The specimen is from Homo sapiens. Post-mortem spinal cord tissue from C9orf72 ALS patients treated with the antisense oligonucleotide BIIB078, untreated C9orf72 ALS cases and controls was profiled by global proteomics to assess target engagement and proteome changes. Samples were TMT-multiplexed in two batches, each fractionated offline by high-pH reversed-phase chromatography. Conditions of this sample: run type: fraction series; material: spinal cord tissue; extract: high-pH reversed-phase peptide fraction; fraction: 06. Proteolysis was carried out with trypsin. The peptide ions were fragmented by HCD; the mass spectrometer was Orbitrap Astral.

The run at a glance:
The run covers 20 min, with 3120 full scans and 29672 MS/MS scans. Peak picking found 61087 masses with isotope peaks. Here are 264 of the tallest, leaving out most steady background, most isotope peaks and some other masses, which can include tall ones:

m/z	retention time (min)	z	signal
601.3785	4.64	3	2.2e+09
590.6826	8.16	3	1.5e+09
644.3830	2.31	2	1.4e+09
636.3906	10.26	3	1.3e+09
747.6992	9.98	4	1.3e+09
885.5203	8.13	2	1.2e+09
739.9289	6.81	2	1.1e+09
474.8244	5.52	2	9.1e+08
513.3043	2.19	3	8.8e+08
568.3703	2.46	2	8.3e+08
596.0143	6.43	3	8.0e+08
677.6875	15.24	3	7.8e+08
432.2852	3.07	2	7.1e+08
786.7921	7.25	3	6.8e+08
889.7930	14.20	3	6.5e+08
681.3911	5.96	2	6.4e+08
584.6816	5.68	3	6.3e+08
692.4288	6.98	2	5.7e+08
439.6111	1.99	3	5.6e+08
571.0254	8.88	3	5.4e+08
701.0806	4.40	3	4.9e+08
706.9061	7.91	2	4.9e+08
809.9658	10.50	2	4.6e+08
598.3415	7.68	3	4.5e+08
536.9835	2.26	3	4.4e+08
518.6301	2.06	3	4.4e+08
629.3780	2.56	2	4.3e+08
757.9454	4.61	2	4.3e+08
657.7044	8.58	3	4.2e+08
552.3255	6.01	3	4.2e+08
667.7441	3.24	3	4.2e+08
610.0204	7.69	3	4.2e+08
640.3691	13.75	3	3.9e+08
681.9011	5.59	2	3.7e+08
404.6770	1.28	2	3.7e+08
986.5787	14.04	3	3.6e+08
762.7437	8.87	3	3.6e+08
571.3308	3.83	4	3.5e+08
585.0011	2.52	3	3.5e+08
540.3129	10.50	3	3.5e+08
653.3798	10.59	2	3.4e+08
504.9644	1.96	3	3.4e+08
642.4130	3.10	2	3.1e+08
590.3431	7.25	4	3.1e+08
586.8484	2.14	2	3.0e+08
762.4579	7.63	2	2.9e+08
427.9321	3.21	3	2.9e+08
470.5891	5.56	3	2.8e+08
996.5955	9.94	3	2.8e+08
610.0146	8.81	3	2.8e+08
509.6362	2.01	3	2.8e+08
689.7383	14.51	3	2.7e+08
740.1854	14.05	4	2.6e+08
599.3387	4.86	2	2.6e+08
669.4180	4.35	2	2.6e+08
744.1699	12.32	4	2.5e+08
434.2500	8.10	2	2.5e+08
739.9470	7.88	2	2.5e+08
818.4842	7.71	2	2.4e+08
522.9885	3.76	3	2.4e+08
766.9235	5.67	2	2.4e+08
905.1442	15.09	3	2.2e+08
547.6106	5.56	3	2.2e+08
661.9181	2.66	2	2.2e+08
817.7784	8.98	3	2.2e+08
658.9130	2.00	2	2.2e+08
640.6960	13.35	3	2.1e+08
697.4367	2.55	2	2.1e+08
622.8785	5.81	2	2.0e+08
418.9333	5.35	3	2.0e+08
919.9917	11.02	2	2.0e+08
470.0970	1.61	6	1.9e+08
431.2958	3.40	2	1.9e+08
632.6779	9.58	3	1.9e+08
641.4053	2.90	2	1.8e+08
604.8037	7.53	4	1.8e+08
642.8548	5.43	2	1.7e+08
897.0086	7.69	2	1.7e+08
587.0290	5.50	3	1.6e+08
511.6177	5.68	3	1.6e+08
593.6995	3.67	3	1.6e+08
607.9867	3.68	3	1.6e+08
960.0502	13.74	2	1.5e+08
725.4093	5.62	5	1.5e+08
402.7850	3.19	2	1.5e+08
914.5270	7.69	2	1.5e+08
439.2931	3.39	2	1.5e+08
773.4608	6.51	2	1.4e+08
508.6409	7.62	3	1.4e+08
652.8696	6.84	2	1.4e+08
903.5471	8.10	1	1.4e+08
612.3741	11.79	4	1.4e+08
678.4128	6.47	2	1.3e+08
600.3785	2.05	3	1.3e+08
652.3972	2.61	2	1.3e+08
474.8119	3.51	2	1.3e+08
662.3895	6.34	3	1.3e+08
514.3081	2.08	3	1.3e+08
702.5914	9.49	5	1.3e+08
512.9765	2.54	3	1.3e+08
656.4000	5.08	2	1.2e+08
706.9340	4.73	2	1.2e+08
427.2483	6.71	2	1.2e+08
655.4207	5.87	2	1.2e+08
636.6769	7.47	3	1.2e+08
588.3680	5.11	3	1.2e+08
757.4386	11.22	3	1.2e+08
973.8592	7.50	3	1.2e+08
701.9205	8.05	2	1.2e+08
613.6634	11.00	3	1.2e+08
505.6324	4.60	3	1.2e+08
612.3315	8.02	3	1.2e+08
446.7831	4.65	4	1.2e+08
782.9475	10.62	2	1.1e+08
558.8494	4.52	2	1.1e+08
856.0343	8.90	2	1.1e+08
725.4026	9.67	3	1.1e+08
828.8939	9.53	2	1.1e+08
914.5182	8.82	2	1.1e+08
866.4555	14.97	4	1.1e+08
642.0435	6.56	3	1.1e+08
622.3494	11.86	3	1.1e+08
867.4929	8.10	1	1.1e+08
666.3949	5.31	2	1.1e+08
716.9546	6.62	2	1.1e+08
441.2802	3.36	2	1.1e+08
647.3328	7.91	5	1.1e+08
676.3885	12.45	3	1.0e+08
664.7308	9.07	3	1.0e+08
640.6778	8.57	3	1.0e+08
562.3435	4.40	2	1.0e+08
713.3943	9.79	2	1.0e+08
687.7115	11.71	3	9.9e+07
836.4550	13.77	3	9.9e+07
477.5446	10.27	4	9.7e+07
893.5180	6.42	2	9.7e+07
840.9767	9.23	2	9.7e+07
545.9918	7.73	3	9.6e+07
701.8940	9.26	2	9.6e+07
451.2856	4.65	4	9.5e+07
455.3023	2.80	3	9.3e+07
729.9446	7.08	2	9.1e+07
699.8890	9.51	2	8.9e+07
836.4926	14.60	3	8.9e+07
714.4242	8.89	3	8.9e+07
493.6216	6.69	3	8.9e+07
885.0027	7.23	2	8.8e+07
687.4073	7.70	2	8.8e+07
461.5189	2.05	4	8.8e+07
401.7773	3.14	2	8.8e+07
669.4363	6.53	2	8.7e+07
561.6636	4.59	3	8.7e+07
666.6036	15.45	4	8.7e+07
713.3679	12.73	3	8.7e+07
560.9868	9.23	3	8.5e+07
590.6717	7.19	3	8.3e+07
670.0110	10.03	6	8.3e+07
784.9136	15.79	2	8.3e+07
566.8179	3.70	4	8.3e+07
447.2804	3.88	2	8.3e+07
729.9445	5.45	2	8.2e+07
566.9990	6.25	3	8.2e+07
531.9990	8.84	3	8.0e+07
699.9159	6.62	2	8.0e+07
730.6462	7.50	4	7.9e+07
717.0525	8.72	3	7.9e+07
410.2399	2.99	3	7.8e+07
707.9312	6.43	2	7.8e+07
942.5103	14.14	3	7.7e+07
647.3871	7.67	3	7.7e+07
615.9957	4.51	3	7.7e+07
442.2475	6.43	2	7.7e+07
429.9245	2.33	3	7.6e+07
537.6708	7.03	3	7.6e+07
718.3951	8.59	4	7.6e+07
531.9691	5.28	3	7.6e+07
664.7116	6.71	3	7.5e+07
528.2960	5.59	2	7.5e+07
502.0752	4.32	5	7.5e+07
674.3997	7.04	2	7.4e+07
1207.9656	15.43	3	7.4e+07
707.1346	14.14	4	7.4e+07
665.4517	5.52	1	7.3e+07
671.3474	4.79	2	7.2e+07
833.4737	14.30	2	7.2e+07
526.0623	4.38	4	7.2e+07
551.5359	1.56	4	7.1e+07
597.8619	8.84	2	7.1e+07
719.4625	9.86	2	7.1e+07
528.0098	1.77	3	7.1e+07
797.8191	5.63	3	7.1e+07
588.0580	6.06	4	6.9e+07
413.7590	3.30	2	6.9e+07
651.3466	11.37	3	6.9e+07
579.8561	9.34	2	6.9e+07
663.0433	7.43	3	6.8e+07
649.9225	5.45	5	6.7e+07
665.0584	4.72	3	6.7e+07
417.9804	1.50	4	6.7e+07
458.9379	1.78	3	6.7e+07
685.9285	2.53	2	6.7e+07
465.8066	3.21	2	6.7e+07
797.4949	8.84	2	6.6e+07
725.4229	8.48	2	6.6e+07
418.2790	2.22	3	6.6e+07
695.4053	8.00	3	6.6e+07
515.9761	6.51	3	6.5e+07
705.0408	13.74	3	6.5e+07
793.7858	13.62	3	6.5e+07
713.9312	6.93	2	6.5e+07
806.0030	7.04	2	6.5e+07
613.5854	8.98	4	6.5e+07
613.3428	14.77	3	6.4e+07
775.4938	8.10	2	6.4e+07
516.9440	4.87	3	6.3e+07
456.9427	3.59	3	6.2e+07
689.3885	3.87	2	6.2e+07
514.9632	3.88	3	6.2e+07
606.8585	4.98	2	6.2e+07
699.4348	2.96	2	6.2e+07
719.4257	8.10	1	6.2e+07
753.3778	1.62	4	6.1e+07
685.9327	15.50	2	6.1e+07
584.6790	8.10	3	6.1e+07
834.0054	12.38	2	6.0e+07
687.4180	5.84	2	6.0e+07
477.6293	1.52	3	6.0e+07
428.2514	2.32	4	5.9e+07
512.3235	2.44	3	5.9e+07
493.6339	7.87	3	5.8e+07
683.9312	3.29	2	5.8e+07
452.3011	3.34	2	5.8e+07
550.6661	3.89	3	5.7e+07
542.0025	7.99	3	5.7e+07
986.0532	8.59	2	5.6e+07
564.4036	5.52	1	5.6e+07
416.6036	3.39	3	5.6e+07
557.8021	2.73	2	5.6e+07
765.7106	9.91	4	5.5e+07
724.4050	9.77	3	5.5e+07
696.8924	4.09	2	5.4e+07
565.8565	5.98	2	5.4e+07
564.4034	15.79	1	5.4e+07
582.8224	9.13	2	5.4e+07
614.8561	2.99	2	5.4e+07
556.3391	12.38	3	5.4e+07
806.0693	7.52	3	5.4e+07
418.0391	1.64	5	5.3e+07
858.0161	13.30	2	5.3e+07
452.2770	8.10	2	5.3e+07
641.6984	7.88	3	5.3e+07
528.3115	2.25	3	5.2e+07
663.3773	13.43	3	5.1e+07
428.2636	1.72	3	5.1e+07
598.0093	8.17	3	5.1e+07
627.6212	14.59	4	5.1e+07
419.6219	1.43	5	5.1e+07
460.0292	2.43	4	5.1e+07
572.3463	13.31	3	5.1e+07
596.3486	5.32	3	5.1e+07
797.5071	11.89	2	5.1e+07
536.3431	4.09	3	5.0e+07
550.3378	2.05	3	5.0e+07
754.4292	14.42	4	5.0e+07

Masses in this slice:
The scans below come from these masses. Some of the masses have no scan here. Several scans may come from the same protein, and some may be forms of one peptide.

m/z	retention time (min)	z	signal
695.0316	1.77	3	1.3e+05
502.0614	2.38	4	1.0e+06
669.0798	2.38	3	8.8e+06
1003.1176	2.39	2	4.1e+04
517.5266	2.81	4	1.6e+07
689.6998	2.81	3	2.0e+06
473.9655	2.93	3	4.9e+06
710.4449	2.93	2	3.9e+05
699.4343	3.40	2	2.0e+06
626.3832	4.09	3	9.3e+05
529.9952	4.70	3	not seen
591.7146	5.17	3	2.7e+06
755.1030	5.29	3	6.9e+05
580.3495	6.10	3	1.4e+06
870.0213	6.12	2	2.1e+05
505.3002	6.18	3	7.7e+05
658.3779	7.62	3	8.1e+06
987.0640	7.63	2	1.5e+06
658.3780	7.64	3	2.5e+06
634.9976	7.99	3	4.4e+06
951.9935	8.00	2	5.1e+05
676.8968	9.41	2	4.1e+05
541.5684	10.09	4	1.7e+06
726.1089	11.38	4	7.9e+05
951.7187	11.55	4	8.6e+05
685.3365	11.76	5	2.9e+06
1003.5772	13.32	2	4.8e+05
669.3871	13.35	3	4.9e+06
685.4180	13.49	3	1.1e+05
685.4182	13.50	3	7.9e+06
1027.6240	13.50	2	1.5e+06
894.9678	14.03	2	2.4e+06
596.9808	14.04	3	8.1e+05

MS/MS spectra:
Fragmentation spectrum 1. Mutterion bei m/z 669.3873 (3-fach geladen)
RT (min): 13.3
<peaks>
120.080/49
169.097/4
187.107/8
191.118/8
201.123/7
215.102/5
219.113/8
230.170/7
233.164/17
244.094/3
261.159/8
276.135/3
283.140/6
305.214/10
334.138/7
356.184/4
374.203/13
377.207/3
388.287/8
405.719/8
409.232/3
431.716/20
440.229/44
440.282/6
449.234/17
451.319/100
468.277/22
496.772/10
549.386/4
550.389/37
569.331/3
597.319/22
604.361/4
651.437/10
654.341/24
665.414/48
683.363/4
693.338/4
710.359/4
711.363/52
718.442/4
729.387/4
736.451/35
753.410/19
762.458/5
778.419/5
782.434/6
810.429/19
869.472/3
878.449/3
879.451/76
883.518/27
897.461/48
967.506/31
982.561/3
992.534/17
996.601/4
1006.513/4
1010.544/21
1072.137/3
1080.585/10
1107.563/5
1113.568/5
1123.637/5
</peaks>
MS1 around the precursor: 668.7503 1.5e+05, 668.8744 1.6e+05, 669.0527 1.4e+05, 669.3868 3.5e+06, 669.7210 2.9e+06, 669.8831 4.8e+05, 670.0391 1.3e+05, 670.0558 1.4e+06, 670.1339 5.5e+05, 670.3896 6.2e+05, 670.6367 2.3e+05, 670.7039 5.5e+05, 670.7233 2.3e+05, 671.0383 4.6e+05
Candidate: [TMTpro]-YENVSILFADVK[TMTpro]
Match probability: 0.99
Protein: Adenylate cyclase type 8 (ADCY8, P40145)
Assignments:
451.32,y1
550.39,y2
665.41,y3
736.45,y4
883.52,y5
996.60,y6
468.28,b1
597.32,b2
711.36,b3
810.43,b4
897.46,b5
1010.54,b6
1123.64,b7
718.44,y4-18
879.45,b5-18
992.53,b6-18
440.28,a1
683.36,a3
782.43,a4
869.47,a5
169.10,int. VS-18
187.11,int. VS
191.12,int. FA-28
201.12,int. SI
215.10,int. DV
219.11,int. FA
233.16,int. LF-28
244.09,int. EN
261.16,int. LF
334.14,int. FAD
120.08,immonium F
305.21,tag ion

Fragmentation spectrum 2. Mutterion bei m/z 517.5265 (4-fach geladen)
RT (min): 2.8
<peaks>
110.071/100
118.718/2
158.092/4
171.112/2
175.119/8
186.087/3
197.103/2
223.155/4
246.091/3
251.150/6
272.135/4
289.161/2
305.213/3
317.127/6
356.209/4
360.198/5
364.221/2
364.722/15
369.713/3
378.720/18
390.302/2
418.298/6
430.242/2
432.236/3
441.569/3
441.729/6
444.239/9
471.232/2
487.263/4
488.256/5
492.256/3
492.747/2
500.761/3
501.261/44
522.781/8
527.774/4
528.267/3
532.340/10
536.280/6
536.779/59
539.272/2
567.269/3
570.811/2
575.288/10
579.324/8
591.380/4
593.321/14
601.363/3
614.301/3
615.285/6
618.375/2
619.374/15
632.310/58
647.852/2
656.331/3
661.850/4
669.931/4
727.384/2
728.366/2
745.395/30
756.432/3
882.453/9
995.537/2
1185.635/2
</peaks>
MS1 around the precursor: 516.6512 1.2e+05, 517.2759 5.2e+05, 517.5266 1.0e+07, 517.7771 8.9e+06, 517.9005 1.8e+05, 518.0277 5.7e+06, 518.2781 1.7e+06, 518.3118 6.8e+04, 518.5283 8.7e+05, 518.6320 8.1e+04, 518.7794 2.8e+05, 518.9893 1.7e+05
Candidate: [TMTpro]-LNSHMNALHLGSQANR
Match probability: 0.99
Protein: Glucose-6-phosphate 1-dehydrogenase (G6PD, P11413)
Assignments:
175.12,y1
289.16,y2
360.20,y3
488.26,y4
575.29,y5
632.31,y6
745.40,y7
882.45,y8
441.73,y8^2
995.54,y9
656.33,y12^2
418.30,b1
532.34,b2
619.37,b3
756.43,b4
378.72,b4^2
444.24,b5^2
501.26,b6^2
536.78,b7^2
1185.64,b8
593.32,b8^2
661.85,b9^2
441.57,b9^3
158.09,y1-17
272.14,y2-17
471.23,y4-17
614.30,y6-18
615.29,y6-17
727.38,y7-18
728.37,y7-17
601.36,b3-18
369.71,b4-18^2
492.26,b6-18^2
492.75,b6-17^2
527.77,b7-18^2
528.27,b7-17^2
390.30,a1
591.38,a3
171.11,int. LG
186.09,int. NA
223.16,int. LH-28
246.09,int. MN
251.15,int. LH
317.13,int. MNA
110.07,immonium H
305.21,tag ion

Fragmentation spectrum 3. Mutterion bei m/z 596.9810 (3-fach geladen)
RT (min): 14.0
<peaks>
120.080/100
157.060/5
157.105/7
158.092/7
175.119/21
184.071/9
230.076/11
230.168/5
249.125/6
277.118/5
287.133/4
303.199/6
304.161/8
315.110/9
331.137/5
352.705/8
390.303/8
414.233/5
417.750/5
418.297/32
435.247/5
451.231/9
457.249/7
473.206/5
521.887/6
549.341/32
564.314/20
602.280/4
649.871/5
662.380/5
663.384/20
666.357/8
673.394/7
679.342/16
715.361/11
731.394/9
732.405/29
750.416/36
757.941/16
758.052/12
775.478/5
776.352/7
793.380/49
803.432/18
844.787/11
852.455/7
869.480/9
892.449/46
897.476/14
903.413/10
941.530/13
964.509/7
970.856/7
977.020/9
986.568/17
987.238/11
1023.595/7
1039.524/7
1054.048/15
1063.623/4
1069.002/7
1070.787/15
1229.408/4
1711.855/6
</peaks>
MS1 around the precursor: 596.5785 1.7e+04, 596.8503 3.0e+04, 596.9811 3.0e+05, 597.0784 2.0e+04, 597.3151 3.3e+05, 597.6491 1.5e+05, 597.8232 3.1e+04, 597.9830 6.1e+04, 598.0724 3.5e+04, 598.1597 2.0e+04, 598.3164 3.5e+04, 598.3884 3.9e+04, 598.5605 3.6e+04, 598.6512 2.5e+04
Candidate: [TMTpro]-IMNSFVNDIFER
Match probability: 0.99
Protein: Histone H2B type 1-J (H2BC11, P06899) (or a close relative)
Assignments:
175.12,y1
304.16,y2
451.23,y3
564.31,y4
679.34,y5
793.38,y6
892.45,y7
1039.52,y8
418.30,b1
549.34,b2
663.38,b3
750.42,b4
897.48,b5
158.09,y1-17
287.13,y2-17
776.35,y6-17
732.41,b4-18
390.30,a1
230.08,int. ND
249.13,int. FE-28
277.12,int. FE
120.08,immonium F

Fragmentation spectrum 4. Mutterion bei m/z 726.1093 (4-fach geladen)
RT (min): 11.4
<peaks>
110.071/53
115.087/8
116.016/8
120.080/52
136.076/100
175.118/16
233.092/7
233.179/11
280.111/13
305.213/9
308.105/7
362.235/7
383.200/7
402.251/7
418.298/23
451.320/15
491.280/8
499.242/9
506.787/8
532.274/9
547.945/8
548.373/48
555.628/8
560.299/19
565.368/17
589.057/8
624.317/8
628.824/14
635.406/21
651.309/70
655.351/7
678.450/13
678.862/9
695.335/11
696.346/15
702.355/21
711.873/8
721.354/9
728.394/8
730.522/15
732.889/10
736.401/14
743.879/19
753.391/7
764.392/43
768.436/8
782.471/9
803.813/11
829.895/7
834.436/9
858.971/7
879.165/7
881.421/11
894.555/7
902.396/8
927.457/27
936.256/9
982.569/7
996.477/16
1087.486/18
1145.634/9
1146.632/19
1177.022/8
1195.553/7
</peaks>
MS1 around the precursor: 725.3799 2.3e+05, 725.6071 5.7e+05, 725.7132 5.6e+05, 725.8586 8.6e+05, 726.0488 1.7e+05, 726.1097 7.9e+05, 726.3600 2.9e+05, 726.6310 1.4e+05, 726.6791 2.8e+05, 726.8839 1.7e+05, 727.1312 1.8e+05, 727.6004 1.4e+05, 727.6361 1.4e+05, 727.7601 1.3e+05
Candidate: [TMTpro]-GEC[Carbamidomethyl]LYC[Carbamidomethyl]FVTLC[Carbamidomethyl]DGHTFSPK[TMTpro] selected as M+2
Match probability: 0.99
Protein: Acetyl-coenzyme A synthetase, cytoplasmic (ACSS2, Q9NR19)
Assignments:
451.32,y1
548.37,y2
635.41,y3
782.47,y4
362.24,b1
491.28,b2
651.31,b3
764.39,b4
927.46,b5
1087.49,b6
736.40,a4
721.35,precursor-17^4
280.11,int. C[Carbamidomethyl]F-28
308.11,int. C[Carbamidomethyl]F
110.07,immonium H
120.08,immonium F
136.08,immonium Y
305.21,tag ion

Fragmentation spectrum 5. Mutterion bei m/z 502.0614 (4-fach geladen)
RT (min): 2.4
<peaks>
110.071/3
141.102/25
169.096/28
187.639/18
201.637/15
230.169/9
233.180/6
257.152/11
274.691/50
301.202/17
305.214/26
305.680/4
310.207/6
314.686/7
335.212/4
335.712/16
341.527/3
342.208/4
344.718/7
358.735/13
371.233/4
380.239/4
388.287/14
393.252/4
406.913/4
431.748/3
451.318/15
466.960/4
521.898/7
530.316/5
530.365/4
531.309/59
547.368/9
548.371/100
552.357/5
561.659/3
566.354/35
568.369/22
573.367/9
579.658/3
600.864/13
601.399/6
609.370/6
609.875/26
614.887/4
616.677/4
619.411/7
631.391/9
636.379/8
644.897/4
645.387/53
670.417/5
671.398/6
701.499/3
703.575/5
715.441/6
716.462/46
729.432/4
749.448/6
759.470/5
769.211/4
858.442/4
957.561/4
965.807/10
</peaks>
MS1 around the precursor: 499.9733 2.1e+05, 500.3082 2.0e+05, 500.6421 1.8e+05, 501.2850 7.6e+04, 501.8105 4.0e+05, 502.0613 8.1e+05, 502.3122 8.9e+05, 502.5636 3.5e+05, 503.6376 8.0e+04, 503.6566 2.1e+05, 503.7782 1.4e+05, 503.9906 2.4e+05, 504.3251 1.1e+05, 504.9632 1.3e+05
Candidate: [TMTpro]-PEPAK[TMTpro]SAPAPK[TMTpro]
Match probability: 0.99
Protein: Histone H2B type 1-J (H2BC11, P06899) (or a close relative)
Assignments:
451.32,y1
548.37,y2
274.69,y2^2
619.41,y3
310.21,y3^2
716.46,y4
358.74,y4^2
531.31,b2
566.35,b5^2
609.88,b6^2
645.39,b7^2
729.43,b9^2
530.37,y2-18
601.40,y3-18
600.86,b6-18^2
636.38,b7-18^2
141.10,int. PA-28
169.10,int. PA
759.47,int. PAK[TMTpro]SA
305.21,tag ion

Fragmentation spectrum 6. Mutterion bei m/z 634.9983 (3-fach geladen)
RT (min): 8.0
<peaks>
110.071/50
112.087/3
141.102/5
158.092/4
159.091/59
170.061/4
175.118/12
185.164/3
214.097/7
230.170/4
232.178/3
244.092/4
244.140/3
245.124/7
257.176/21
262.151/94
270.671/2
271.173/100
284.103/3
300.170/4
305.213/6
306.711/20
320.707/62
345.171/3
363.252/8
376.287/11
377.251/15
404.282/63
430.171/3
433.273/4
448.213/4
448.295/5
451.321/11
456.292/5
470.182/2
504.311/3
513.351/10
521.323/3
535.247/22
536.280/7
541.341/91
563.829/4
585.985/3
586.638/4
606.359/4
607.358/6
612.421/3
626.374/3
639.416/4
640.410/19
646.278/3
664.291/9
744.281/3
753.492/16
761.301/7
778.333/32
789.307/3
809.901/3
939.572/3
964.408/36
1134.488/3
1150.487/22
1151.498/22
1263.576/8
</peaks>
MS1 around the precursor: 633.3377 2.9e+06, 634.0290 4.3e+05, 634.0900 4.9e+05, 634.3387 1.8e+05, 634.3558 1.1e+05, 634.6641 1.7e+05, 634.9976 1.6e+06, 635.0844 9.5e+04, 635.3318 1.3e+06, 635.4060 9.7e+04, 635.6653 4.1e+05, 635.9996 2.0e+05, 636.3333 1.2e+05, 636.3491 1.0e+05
Candidate: [TMTpro]-VHVLWWNESADSR
Match probability: 0.99
Protein: Protein NipSnap homolog 3A (NIPSNAP3A, Q9UFN0) (or a close relative)
Assignments:
175.12,y1
262.15,y2
448.21,y4
535.25,y5
664.29,y6
778.33,y7
964.41,y8
1150.49,y9
1263.58,y10
404.28,b1
541.34,b2
271.17,b2^2
640.41,b3
320.71,b3^2
753.49,b4
377.25,b4^2
939.57,b5
158.09,y1-17
244.14,y2-18
245.12,y2-17
646.28,y6-18
761.30,y7-17
376.29,a1
513.35,a2
612.42,a3
244.09,int. NE
300.17,int. LW
430.17,int. WNE
110.07,immonium H
112.09,immonium R-17
159.09,immonium W
305.21,tag ion
1151.50,y9 13C

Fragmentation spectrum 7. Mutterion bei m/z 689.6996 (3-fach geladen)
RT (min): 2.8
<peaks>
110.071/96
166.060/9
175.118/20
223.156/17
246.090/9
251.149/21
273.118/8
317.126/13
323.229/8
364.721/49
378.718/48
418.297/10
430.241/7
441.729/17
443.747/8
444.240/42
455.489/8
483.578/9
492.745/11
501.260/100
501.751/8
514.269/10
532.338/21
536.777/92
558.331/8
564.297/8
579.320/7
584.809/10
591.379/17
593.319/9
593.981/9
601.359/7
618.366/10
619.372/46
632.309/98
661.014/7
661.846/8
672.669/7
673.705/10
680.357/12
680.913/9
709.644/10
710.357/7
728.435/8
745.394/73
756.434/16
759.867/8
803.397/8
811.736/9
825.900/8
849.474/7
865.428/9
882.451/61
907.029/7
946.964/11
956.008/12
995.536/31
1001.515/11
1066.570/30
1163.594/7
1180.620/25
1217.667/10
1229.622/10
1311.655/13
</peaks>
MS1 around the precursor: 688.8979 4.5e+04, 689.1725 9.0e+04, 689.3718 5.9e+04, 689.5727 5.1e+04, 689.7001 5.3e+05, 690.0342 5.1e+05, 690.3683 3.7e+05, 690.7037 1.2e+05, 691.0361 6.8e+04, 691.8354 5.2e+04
Same neutral mass as scan 2, at another charge and at about the same time. Shared peaks include scan 2's b8^2, b9^2, y1, y6, y7, y8, y8^2 and y9.
Candidate: [TMTpro]-LNSHMNALHLGSQANR
Match probability: 0.99
Protein: Glucose-6-phosphate 1-dehydrogenase (G6PD, P11413)
Assignments:
175.12,y1
632.31,y6
745.39,y7
882.45,y8
441.73,y8^2
995.54,y9
1066.57,y10
1180.62,y11
1311.66,y12
483.58,y13^3
418.30,b1
532.34,b2
619.37,b3
756.43,b4
378.72,b4^2
444.24,b5^2
1001.52,b6
501.26,b6^2
536.78,b7^2
593.32,b8^2
661.85,b9^2
865.43,y8-17
1163.59,y11-17
759.87,y14-17^2
601.36,b3-18
492.75,b6-17^2
584.81,b8-17^2
591.38,a3
728.44,a4
223.16,int. LH-28
246.09,int. MN
251.15,int. LH
273.12,int. GSQ
317.13,int. MNA
110.07,immonium H

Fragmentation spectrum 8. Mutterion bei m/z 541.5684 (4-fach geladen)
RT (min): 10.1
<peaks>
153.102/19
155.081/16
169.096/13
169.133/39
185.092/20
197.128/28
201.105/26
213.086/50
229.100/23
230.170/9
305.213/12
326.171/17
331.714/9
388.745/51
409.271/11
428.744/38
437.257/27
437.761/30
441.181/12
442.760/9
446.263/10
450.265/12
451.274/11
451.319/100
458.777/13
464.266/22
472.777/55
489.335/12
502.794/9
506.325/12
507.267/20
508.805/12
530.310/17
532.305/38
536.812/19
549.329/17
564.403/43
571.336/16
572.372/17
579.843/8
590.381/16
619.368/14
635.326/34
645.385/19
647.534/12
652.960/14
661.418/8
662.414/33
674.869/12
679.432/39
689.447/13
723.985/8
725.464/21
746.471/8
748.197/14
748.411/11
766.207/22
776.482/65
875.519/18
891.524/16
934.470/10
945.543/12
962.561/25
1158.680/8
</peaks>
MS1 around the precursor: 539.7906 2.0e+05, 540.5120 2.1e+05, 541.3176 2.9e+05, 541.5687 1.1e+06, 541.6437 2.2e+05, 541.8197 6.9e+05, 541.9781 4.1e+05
Candidate: unassigned

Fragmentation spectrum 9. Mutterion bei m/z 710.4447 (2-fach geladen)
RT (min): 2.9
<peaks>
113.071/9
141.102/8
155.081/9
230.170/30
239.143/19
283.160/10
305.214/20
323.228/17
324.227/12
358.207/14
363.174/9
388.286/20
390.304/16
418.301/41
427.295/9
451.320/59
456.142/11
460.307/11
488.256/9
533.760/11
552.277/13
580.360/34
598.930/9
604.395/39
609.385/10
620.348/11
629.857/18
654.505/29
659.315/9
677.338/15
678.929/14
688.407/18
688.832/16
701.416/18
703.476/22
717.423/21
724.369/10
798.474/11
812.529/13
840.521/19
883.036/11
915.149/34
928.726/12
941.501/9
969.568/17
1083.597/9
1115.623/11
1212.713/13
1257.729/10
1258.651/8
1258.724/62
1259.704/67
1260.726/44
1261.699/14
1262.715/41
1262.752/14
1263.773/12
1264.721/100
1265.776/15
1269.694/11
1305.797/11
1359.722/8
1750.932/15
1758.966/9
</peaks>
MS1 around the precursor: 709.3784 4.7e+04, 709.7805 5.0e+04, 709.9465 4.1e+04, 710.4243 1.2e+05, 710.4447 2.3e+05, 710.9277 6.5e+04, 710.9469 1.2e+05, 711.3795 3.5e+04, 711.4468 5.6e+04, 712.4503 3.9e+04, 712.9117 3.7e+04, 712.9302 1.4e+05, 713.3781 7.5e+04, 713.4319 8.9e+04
Candidate: [TMTpro]-LSVVHEK[TMTpro]
Match probability: 0.95
Protein: Calpastatin (CAST, P20810)
Assignments:
451.32,y1
580.36,y2
717.42,y3
418.30,b1
604.40,b3
703.48,b4
840.52,b5
969.57,b6
798.47,y4-18
390.30,a1
812.53,a5
305.21,tag ion

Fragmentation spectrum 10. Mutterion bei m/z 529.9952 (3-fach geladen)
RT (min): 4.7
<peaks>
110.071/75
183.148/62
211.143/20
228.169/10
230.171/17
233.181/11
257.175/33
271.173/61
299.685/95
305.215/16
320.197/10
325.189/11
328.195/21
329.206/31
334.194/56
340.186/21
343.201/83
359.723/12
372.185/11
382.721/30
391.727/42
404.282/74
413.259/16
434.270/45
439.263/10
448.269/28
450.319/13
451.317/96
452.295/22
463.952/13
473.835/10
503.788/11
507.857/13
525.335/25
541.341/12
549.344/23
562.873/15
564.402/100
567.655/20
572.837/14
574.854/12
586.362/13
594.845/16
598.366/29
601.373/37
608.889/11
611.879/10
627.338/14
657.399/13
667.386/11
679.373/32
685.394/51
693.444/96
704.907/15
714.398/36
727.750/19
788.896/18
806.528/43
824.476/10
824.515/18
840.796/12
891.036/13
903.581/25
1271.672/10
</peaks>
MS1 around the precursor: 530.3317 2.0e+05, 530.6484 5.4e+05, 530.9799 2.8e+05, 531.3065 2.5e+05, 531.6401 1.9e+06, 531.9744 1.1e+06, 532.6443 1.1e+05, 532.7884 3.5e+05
Candidate: [TMTpro]-VHGSPLELK[TMTpro]
Match probability: 0.99
Protein: LIM and calponin homology domains-containing protein 1 (LIMCH1, Q9UPQ0)
Assignments:
451.32,y1
564.40,y2
693.44,y3
806.53,y4
903.58,y5
452.30,y5^2
404.28,b1
541.34,b2
271.17,b2^2
598.37,b3
299.69,b3^2
685.39,b4
343.20,b4^2
391.73,b5^2
448.27,b6^2
667.39,b4-18
334.19,b4-18^2
382.72,b5-18^2
439.26,b6-18^2
503.79,b7-18^2
657.40,a4
183.15,int. PL-28
211.14,int. PL
340.19,int. PLE
110.07,immonium H
305.22,tag ion

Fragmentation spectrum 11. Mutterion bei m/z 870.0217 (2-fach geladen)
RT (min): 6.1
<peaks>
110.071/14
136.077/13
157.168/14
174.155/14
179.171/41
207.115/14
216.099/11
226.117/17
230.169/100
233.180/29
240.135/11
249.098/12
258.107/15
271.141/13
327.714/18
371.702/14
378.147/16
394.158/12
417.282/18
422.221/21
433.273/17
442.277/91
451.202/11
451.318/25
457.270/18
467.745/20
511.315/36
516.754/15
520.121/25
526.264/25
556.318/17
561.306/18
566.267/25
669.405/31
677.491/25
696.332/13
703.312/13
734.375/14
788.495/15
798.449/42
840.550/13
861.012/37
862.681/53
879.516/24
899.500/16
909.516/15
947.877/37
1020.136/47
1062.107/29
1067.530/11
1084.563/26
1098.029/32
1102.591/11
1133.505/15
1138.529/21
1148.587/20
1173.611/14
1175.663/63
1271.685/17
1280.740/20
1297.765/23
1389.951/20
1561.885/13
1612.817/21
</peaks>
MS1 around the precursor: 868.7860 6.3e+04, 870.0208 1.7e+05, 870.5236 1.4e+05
Candidate: [TMTpro]-HNIETYLIK[TMTpro]
Match probability: 0.99
Protein: Adenylate cyclase type 8 (ADCY8, P40145)
Assignments:
451.32,y1
677.49,y3
840.55,y4
1297.77,y8
442.28,b1
556.32,b2
669.41,b3
798.45,b4
899.50,b5
1280.74,y8-17
1271.69,b8-17
861.01,precursor-18^2
110.07,immonium H
136.08,immonium Y

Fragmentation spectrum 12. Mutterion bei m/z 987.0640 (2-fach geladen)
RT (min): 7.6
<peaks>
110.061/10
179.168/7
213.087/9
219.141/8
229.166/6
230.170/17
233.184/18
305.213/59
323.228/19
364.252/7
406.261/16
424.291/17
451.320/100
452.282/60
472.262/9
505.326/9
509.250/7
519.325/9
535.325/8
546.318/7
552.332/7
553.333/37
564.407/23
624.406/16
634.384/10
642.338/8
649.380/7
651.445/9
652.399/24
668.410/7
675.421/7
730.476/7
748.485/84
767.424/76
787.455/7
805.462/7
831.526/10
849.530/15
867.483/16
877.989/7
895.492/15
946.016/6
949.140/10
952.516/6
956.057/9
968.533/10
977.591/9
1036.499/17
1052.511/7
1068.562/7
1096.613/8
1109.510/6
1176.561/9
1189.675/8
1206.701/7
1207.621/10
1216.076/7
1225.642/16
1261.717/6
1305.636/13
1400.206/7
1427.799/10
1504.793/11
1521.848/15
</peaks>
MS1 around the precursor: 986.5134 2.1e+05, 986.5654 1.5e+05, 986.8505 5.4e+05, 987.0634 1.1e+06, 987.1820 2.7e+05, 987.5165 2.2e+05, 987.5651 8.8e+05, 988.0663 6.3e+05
Candidate: [TMTpro]-FTVDQTQTPSLK[TMTpro]
Match probability: 0.99
Protein: CLIP-associating protein 2 (CLASP2, O75122)
Assignments:
451.32,y1
564.41,y2
651.45,y3
748.49,y4
849.53,y5
977.59,y6
1206.70,y8
1521.85,y11
452.28,b1
553.33,b2
652.40,b3
767.42,b4
895.49,b5
1225.64,b8
730.48,y4-18
831.53,y5-18
1189.68,y8-17
535.33,b2-18
634.38,b3-18
1207.62,b8-18
1504.79,b11-18
424.29,a1
624.41,a3
305.21,tag ion

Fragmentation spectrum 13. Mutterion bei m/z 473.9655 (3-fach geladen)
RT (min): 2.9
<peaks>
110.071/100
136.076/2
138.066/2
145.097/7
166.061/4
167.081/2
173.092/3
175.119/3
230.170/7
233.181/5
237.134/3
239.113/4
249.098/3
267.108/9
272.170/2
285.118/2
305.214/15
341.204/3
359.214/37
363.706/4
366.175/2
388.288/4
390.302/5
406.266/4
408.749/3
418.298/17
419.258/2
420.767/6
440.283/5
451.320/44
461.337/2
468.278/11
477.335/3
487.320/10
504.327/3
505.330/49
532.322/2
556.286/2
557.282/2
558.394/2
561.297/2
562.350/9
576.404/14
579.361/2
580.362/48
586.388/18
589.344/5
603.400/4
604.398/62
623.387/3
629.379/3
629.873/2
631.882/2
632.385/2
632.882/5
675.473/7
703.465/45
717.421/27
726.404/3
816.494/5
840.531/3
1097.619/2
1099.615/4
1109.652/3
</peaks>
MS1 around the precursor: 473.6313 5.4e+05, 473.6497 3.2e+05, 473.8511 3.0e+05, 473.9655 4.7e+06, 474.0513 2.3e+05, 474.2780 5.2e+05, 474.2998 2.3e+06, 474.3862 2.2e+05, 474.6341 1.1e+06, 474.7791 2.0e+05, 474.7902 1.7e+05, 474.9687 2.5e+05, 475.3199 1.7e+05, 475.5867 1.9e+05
Same neutral mass as scan 9, in a different charge state and at about the same time. Shared peaks include scan 9's b1, b3, b4, b5, y1, y2 and y3.
Candidate: [TMTpro]-LSVVHEK[TMTpro]
Match probability: 0.99
Protein: Calpastatin (CAST, P20810)
Assignments:
451.32,y1
580.36,y2
717.42,y3
359.21,y3^2
816.49,y4
408.75,y4^2
418.30,b1
505.33,b2
604.40,b3
703.47,b4
840.53,b5
420.77,b5^2
562.35,y2-18
487.32,b2-18
586.39,b3-18
390.30,a1
477.34,a2
576.40,a3
675.47,a4
237.13,int. VH
239.11,int. HE-28
249.10,int. HE-18
267.11,int. HE
366.18,int. VHE
110.07,immonium H
305.21,tag ion

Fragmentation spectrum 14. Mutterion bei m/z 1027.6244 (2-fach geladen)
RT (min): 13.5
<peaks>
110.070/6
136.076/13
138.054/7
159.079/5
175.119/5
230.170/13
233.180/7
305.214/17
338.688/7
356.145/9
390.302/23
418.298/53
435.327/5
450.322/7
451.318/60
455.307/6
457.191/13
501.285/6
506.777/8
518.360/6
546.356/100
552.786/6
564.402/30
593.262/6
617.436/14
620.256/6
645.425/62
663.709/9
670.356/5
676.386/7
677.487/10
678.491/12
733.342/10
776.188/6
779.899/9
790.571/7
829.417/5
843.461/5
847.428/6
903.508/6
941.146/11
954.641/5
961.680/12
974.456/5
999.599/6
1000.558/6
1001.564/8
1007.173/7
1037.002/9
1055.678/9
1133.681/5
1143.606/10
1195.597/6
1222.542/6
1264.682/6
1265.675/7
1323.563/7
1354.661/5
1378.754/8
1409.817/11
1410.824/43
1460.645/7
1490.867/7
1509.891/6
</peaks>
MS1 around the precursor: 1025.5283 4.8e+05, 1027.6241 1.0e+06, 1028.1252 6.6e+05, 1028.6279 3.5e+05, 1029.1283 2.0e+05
Candidate: [TMTpro]-IQVPEETYLILK[TMTpro]
Match probability: 0.99
Protein: Adenylate cyclase type 8 (ADCY8, P40145)
Assignments:
451.32,y1
564.40,y2
677.49,y3
790.57,y4
1409.82,y9
418.30,b1
546.36,b2
645.43,b3
1000.56,b6
1264.68,b8
390.30,a1
518.36,a2
617.44,a3
356.15,int. PEE
457.19,int. PEET
620.26,int. PEETY
733.34,int. PEETYL
136.08,immonium Y
305.21,tag ion
1265.68,b8 13C

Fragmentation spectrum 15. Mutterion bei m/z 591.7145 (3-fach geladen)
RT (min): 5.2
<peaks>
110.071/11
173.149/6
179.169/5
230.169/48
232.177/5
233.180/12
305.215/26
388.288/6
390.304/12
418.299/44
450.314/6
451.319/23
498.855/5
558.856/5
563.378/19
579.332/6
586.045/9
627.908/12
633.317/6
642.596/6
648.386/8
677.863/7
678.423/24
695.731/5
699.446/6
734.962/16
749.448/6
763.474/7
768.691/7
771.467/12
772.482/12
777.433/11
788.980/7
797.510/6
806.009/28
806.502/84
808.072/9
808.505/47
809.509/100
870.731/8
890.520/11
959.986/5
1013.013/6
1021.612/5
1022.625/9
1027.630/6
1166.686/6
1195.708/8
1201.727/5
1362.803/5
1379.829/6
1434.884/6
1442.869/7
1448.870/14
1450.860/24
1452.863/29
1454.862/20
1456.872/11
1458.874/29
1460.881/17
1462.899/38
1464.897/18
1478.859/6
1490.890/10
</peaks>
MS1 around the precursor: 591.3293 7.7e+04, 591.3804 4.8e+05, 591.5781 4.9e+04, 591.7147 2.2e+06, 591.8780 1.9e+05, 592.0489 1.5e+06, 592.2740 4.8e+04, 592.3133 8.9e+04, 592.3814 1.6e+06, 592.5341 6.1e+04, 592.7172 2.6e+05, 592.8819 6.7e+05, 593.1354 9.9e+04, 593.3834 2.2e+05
Candidate: [TMTpro]-LTEELK[TMTpro]K[TMTpro]
Match probability: 0.98
Protein: Acetyl-coenzyme A synthetase, cytoplasmic (ACSS2, Q9NR19) (or a close relative)
Assignments:
451.32,y1
498.86,y3^2
563.38,y4^2
678.42,y6^2
418.30,b1
648.39,b3
777.43,b4
890.52,b5
390.30,a1
586.05,precursor-17^3
305.22,tag ion

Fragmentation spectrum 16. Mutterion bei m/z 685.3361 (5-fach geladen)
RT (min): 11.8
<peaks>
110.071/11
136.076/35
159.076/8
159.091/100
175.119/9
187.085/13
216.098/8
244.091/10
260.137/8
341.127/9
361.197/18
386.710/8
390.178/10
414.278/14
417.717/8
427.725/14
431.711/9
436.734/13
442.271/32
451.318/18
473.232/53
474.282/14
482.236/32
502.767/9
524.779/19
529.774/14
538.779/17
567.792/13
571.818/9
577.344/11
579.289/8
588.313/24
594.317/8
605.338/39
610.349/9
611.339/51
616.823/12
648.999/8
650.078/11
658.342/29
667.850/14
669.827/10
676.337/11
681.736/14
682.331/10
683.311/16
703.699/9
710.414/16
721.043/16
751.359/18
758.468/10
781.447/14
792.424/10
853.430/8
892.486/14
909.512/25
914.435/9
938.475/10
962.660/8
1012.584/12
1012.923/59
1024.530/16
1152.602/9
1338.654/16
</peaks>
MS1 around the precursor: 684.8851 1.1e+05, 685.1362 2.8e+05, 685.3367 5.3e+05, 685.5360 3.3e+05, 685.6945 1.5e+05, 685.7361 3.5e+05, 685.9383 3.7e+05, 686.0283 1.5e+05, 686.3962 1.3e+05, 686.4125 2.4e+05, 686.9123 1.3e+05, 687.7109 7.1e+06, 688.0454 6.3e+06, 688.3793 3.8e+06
Candidate: [TMTpro]-HYPC[Carbamidomethyl]TLVGTWNTWYGEQDQAVHLWR selected as M+1
Match probability: 0.98
Protein: Protein NipSnap homolog 2 (NIPSNAP2, O75323)
Assignments:
175.12,y1
361.20,y2
474.28,y3
611.34,y4
710.41,y5
781.45,y6
909.51,y7
1024.53,y8
1152.60,y9
1338.65,y11
669.83,y11^2
751.36,y12^2
442.27,b1
605.34,b2
431.71,b4^2
482.24,b5^2
538.78,b6^2
588.31,b7^2
616.82,b8^2
594.32,y4-17
892.49,y7-17
567.79,y9-18^2
473.23,b5-18^2
529.77,b6-18^2
658.34,b9-18^2
414.28,a1
577.34,a2
681.74,precursor-17^5
159.08,int. GT
216.10,int. NT
244.09,int. QD
110.07,immonium H
136.08,immonium Y
159.09,immonium W

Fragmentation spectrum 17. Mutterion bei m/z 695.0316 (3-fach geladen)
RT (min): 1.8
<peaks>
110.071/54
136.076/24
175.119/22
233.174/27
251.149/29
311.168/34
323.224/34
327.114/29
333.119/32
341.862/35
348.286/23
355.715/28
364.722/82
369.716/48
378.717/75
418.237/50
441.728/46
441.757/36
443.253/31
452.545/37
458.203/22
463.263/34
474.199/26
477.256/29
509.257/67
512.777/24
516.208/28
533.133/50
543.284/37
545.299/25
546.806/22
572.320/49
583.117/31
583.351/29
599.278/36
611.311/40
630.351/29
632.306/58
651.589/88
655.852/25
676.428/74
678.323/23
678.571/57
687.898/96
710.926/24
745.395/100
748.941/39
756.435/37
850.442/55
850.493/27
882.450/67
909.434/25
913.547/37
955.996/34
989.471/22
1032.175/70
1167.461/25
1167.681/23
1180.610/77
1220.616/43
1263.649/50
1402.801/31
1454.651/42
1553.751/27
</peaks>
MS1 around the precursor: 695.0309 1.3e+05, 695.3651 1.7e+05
Compared with scan 7, the neutral mass is about 16.00 Da heavier. Shared peaks include that scan's b4, b4^2, y1, y6, y7, y8, y8^2 and y11. Shifted by that mass, divided by the ion's charge: scan 7's b6^2 to 509.26.
Candidate: [TMTpro]-LNSHM[Oxidation]NALHLGSQANR
Match probability: 0.90
Protein: Glucose-6-phosphate 1-dehydrogenase (G6PD, P11413)
Assignments:
175.12,y1
632.31,y6
745.40,y7
882.45,y8
441.73,y8^2
1180.61,y11
756.44,b4
378.72,b4^2
509.26,b6^2
1263.65,y12-64
369.72,b4-18^2
333.12,int. M[Oxidation]NA
110.07,immonium H

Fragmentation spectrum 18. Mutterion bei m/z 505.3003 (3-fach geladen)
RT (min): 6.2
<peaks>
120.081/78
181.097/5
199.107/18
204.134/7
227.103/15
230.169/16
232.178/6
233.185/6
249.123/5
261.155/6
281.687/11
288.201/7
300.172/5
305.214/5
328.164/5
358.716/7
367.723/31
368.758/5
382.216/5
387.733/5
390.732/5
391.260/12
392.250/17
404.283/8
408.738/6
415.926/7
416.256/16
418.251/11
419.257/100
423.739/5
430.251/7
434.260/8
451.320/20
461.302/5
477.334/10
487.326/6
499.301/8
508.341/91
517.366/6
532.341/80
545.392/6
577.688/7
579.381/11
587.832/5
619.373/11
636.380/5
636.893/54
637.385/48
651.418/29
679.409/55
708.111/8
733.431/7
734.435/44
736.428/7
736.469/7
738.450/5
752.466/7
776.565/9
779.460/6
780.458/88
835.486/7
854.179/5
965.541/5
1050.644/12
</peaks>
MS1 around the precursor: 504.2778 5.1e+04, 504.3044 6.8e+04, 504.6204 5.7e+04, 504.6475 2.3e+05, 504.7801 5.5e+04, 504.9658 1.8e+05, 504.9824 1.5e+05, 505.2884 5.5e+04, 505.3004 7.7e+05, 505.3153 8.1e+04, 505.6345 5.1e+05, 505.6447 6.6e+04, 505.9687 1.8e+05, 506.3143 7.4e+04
Candidate: [TMTpro]-NIFTPEGK[TMTpro]
Match probability: 0.99
Protein: Mitochondrial carnitine/acylcarnitine carrier protein (SLC25A20, O43772)
Assignments:
451.32,y1
508.34,y2
637.39,y3
734.44,y4
367.72,y4^2
835.49,y5
419.26,b1
532.34,b2
679.41,b3
780.46,b4
619.37,y3-18
358.72,y4-18^2
391.26,a1
651.42,a3
752.47,a4
499.30,precursor-18^3
181.10,int. TP-18
199.11,int. TP
227.10,int. PE
249.12,int. FT
120.08,immonium F
305.21,tag ion

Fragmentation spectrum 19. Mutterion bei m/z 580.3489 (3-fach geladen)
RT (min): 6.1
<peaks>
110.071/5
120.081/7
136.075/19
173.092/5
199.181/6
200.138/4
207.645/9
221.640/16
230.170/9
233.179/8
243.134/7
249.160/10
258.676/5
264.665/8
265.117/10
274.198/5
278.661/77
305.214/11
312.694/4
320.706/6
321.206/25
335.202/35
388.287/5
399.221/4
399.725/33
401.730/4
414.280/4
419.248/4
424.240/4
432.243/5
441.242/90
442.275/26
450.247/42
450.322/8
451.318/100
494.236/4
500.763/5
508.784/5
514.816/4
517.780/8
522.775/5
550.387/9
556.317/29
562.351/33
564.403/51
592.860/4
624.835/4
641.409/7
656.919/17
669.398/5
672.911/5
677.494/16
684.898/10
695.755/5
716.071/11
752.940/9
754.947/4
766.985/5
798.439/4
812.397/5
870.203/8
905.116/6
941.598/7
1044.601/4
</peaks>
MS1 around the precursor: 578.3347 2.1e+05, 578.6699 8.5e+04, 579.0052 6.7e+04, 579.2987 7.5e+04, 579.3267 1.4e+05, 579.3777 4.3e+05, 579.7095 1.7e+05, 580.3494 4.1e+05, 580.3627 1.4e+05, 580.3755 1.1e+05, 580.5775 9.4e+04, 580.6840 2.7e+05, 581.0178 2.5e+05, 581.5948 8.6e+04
Same neutral mass as scan 11, at another charge and at about the same time. Recurring here: scan 11's b1, b2, b3, b4, y1 and y3.
Candidate: [TMTpro]-HNIETYLIK[TMTpro]
Match probability: 0.99
Protein: Adenylate cyclase type 8 (ADCY8, P40145)
Assignments:
451.32,y1
564.40,y2
677.49,y3
941.60,y5
442.28,b1
221.64,b1^2
556.32,b2
278.66,b2^2
669.40,b3
335.20,b3^2
798.44,b4
399.73,b4^2
450.25,b5^2
441.24,b5-18^2
522.78,b6-18^2
414.28,a1
641.41,a3
243.13,int. IE
265.12,int. TY
110.07,immonium H
136.08,immonium Y
305.21,tag ion

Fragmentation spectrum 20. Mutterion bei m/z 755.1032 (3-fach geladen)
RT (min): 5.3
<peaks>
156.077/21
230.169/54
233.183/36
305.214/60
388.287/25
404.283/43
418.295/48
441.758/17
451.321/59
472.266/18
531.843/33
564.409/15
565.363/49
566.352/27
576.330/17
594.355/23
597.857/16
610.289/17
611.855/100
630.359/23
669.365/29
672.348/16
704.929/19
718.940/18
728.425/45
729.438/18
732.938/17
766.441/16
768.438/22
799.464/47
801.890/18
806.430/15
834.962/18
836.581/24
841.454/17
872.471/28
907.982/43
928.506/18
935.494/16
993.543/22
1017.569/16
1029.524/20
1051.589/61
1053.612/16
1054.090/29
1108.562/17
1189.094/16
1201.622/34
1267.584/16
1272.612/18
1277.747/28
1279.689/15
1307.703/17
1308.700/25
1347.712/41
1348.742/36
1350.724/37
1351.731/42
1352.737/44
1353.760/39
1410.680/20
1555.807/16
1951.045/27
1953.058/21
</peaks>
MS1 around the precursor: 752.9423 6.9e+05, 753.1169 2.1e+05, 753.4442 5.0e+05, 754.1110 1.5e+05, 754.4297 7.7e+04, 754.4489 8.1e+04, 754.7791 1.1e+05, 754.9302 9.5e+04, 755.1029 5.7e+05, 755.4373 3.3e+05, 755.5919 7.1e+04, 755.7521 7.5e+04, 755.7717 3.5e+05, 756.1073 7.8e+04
Candidate: [TMTpro]-VK[TMTpro]PEC[Carbamidomethyl]LEAYNK[TMTpro]
Match probability: 0.99
Protein: Protein NipSnap homolog 2 (NIPSNAP2, O75323)
Assignments:
451.32,y1
565.36,y2
728.43,y3
799.46,y4
928.51,y5
1201.62,y7
404.28,b1
836.58,b2
531.84,b4^2
611.86,b5^2
768.44,b8^2
1410.68,y9-17
841.45,b9-17^2
305.21,tag ion

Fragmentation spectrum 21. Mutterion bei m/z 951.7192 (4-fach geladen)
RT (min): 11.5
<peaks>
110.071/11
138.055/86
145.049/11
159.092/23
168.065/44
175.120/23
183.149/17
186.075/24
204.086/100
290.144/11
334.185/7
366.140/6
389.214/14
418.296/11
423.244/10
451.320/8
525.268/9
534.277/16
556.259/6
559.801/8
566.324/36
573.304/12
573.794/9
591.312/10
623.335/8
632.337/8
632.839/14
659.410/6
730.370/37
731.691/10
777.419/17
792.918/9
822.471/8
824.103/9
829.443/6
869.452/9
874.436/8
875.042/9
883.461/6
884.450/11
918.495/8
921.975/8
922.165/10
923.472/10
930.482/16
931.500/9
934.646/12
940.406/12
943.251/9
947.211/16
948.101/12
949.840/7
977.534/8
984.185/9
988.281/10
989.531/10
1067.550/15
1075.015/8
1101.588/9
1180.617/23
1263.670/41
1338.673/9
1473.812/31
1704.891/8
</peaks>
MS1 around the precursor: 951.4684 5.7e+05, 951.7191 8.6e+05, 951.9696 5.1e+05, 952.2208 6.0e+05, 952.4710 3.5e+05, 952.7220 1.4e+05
Candidate: [TMTpro]-FNPN[Glycan:HexNAc2Hex3Fuc1]ISWQPIPVHTVPITEDR selected as M+1
Match probability: 0.90
Protein: Lysosomal acid phosphatase (ACP2, P11117)
Assignments:
175.12,y1
290.14,y2
730.37,y6
829.44,y7
930.48,y8
1067.55,y9
534.28,y9^2
1263.67,y11
632.34,y11^2
1473.81,y13
566.32,b2
777.42,b4
977.53,b6
525.27,y9-18^2
623.34,y11-18^2
792.92,y14-17^2
138.06,ox HexNAc fragment
168.07,ox HexNAc-2H2O
186.08,ox HexNAc-H2O
204.09,ox HexNAc
366.14,ox HexHexNAc
874.44,Y4^4
922.17,Y0^3
334.19,int. PVH
556.26,int. PITED
110.07,immonium H
159.09,immonium W
632.84,y11^2 13C

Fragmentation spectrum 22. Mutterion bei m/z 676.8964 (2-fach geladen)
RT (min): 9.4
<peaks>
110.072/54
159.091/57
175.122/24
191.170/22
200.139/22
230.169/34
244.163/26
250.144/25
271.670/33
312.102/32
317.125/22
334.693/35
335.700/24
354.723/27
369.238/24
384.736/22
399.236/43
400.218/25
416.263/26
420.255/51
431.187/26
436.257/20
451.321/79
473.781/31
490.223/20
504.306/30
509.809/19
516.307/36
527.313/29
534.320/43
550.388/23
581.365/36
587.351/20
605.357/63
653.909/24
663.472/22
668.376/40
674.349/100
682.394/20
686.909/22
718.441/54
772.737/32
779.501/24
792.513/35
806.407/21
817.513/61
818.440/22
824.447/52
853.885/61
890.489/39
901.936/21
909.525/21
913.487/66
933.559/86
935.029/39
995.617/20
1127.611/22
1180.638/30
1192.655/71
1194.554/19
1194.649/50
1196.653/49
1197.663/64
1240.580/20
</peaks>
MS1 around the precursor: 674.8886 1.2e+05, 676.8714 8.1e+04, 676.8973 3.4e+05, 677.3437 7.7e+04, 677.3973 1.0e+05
Candidate: [TMTpro]-DLYQLLQR
Match probability: 0.40
Protein: Tachykinin-3 (TAC3, Q9UHF0), if the peptide is right
Assignments:
175.12,y1
416.26,y3
933.56,y7
824.45,b4
399.24,y3-17
668.38,precursor-17^2

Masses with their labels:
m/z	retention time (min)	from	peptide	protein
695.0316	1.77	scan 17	[TMTpro]-LNSHM[Oxidation]NALHLGSQANR	G6PD
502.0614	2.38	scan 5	[TMTpro]-PEPAK[TMTpro]SAPAPK[TMTpro]	H2BC11 (or a close relative)
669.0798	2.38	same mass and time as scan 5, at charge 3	[TMTpro]-PEPAK[TMTpro]SAPAPK[TMTpro]	H2BC11 (or a close relative)
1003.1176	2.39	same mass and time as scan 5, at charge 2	[TMTpro]-PEPAK[TMTpro]SAPAPK[TMTpro]	H2BC11 (or a close relative)
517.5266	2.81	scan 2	[TMTpro]-LNSHMNALHLGSQANR	G6PD
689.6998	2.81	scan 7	[TMTpro]-LNSHMNALHLGSQANR	G6PD
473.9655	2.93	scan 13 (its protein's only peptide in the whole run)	[TMTpro]-LSVVHEK[TMTpro]	CAST (rests on one peptide)
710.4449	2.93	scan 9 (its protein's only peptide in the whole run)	[TMTpro]-LSVVHEK[TMTpro]	CAST (rests on one peptide)
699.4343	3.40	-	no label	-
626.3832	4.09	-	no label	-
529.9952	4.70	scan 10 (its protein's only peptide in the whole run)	[TMTpro]-VHGSPLELK[TMTpro]	LIMCH1 (rests on one peptide)
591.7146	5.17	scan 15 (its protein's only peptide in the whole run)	[TMTpro]-LTEELK[TMTpro]K[TMTpro]	ACSS2 (or a close relative) (rests on one peptide)
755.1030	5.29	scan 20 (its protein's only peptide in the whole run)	[TMTpro]-VK[TMTpro]PEC[Carbamidomethyl]LEAYNK[TMTpro]	NIPSNAP2 (rests on one peptide)
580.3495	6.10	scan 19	[TMTpro]-HNIETYLIK[TMTpro]	ADCY8
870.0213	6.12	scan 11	[TMTpro]-HNIETYLIK[TMTpro]	ADCY8
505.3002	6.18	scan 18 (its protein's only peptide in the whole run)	[TMTpro]-NIFTPEGK[TMTpro]	SLC25A20 (rests on one peptide)
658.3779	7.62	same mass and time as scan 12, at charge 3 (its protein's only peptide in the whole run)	[TMTpro]-FTVDQTQTPSLK[TMTpro]	CLASP2 (rests on one peptide)
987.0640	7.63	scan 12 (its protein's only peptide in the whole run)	[TMTpro]-FTVDQTQTPSLK[TMTpro]	CLASP2 (rests on one peptide)
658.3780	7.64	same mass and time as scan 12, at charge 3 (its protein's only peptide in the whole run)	[TMTpro]-FTVDQTQTPSLK[TMTpro]	CLASP2 (rests on one peptide)
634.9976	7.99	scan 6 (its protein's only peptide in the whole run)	[TMTpro]-VHVLWWNESADSR	NIPSNAP3A (or a close relative) (rests on one peptide)
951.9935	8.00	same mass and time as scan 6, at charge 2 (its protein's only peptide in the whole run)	[TMTpro]-VHVLWWNESADSR	NIPSNAP3A (or a close relative) (rests on one peptide)
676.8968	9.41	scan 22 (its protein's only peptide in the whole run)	[TMTpro]-DLYQLLQR (only a guess)	TAC3, if the peptide is right (rests on one peptide)
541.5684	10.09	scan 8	no label	-
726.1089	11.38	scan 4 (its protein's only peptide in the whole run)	[TMTpro]-GEC[Carbamidomethyl]LYC[Carbamidomethyl]FVTLC[Carbamidomethyl]DGHTFSPK[TMTpro] selected as M+2	ACSS2 (rests on one peptide)
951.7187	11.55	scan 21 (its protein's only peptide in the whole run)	[TMTpro]-FNPN[Glycan:HexNAc2Hex3Fuc1]ISWQPIPVHTVPITEDR selected as M+1	ACP2 (rests on one peptide)
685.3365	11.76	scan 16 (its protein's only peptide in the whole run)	[TMTpro]-HYPC[Carbamidomethyl]TLVGTWNTWYGEQDQAVHLWR selected as M+1	NIPSNAP2 (rests on one peptide)
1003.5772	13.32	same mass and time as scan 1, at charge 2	[TMTpro]-YENVSILFADVK[TMTpro]	ADCY8
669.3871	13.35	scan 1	[TMTpro]-YENVSILFADVK[TMTpro]	ADCY8
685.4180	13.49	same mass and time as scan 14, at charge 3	[TMTpro]-IQVPEETYLILK[TMTpro]	ADCY8
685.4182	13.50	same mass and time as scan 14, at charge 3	[TMTpro]-IQVPEETYLILK[TMTpro]	ADCY8
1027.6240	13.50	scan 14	[TMTpro]-IQVPEETYLILK[TMTpro]	ADCY8
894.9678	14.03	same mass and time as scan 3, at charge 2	[TMTpro]-IMNSFVNDIFER	H2BC11 (or a close relative)
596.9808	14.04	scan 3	[TMTpro]-IMNSFVNDIFER	H2BC11 (or a close relative)

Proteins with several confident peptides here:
- Scans 1, 11, 14 and 19: 3 peptides of Adenylate cyclase type 8 (ADCY8, P40145). These scans cover residues 410-421, 580-588 and 1130-1141 of its 1251 residues.
- Scans 3 and 5: 2 peptides of Histone H2B type 1-J (H2BC11, P06899). These scans cover residues 2-12 and 62-73 of its 126 residues. Each could also come from a close relative.
- Scans 4 and 15: 2 peptides of Acetyl-coenzyme A synthetase, cytoplasmic (ACSS2, Q9NR19). These scans cover residues 608-633 of its 701 residues. 1 of the peptides could also come from a close relative.
- Scans 16 and 20: 2 peptides of Protein NipSnap homolog 2 (NIPSNAP2, O75323). These scans cover residues 81-91 and 105-129 of its 286 residues.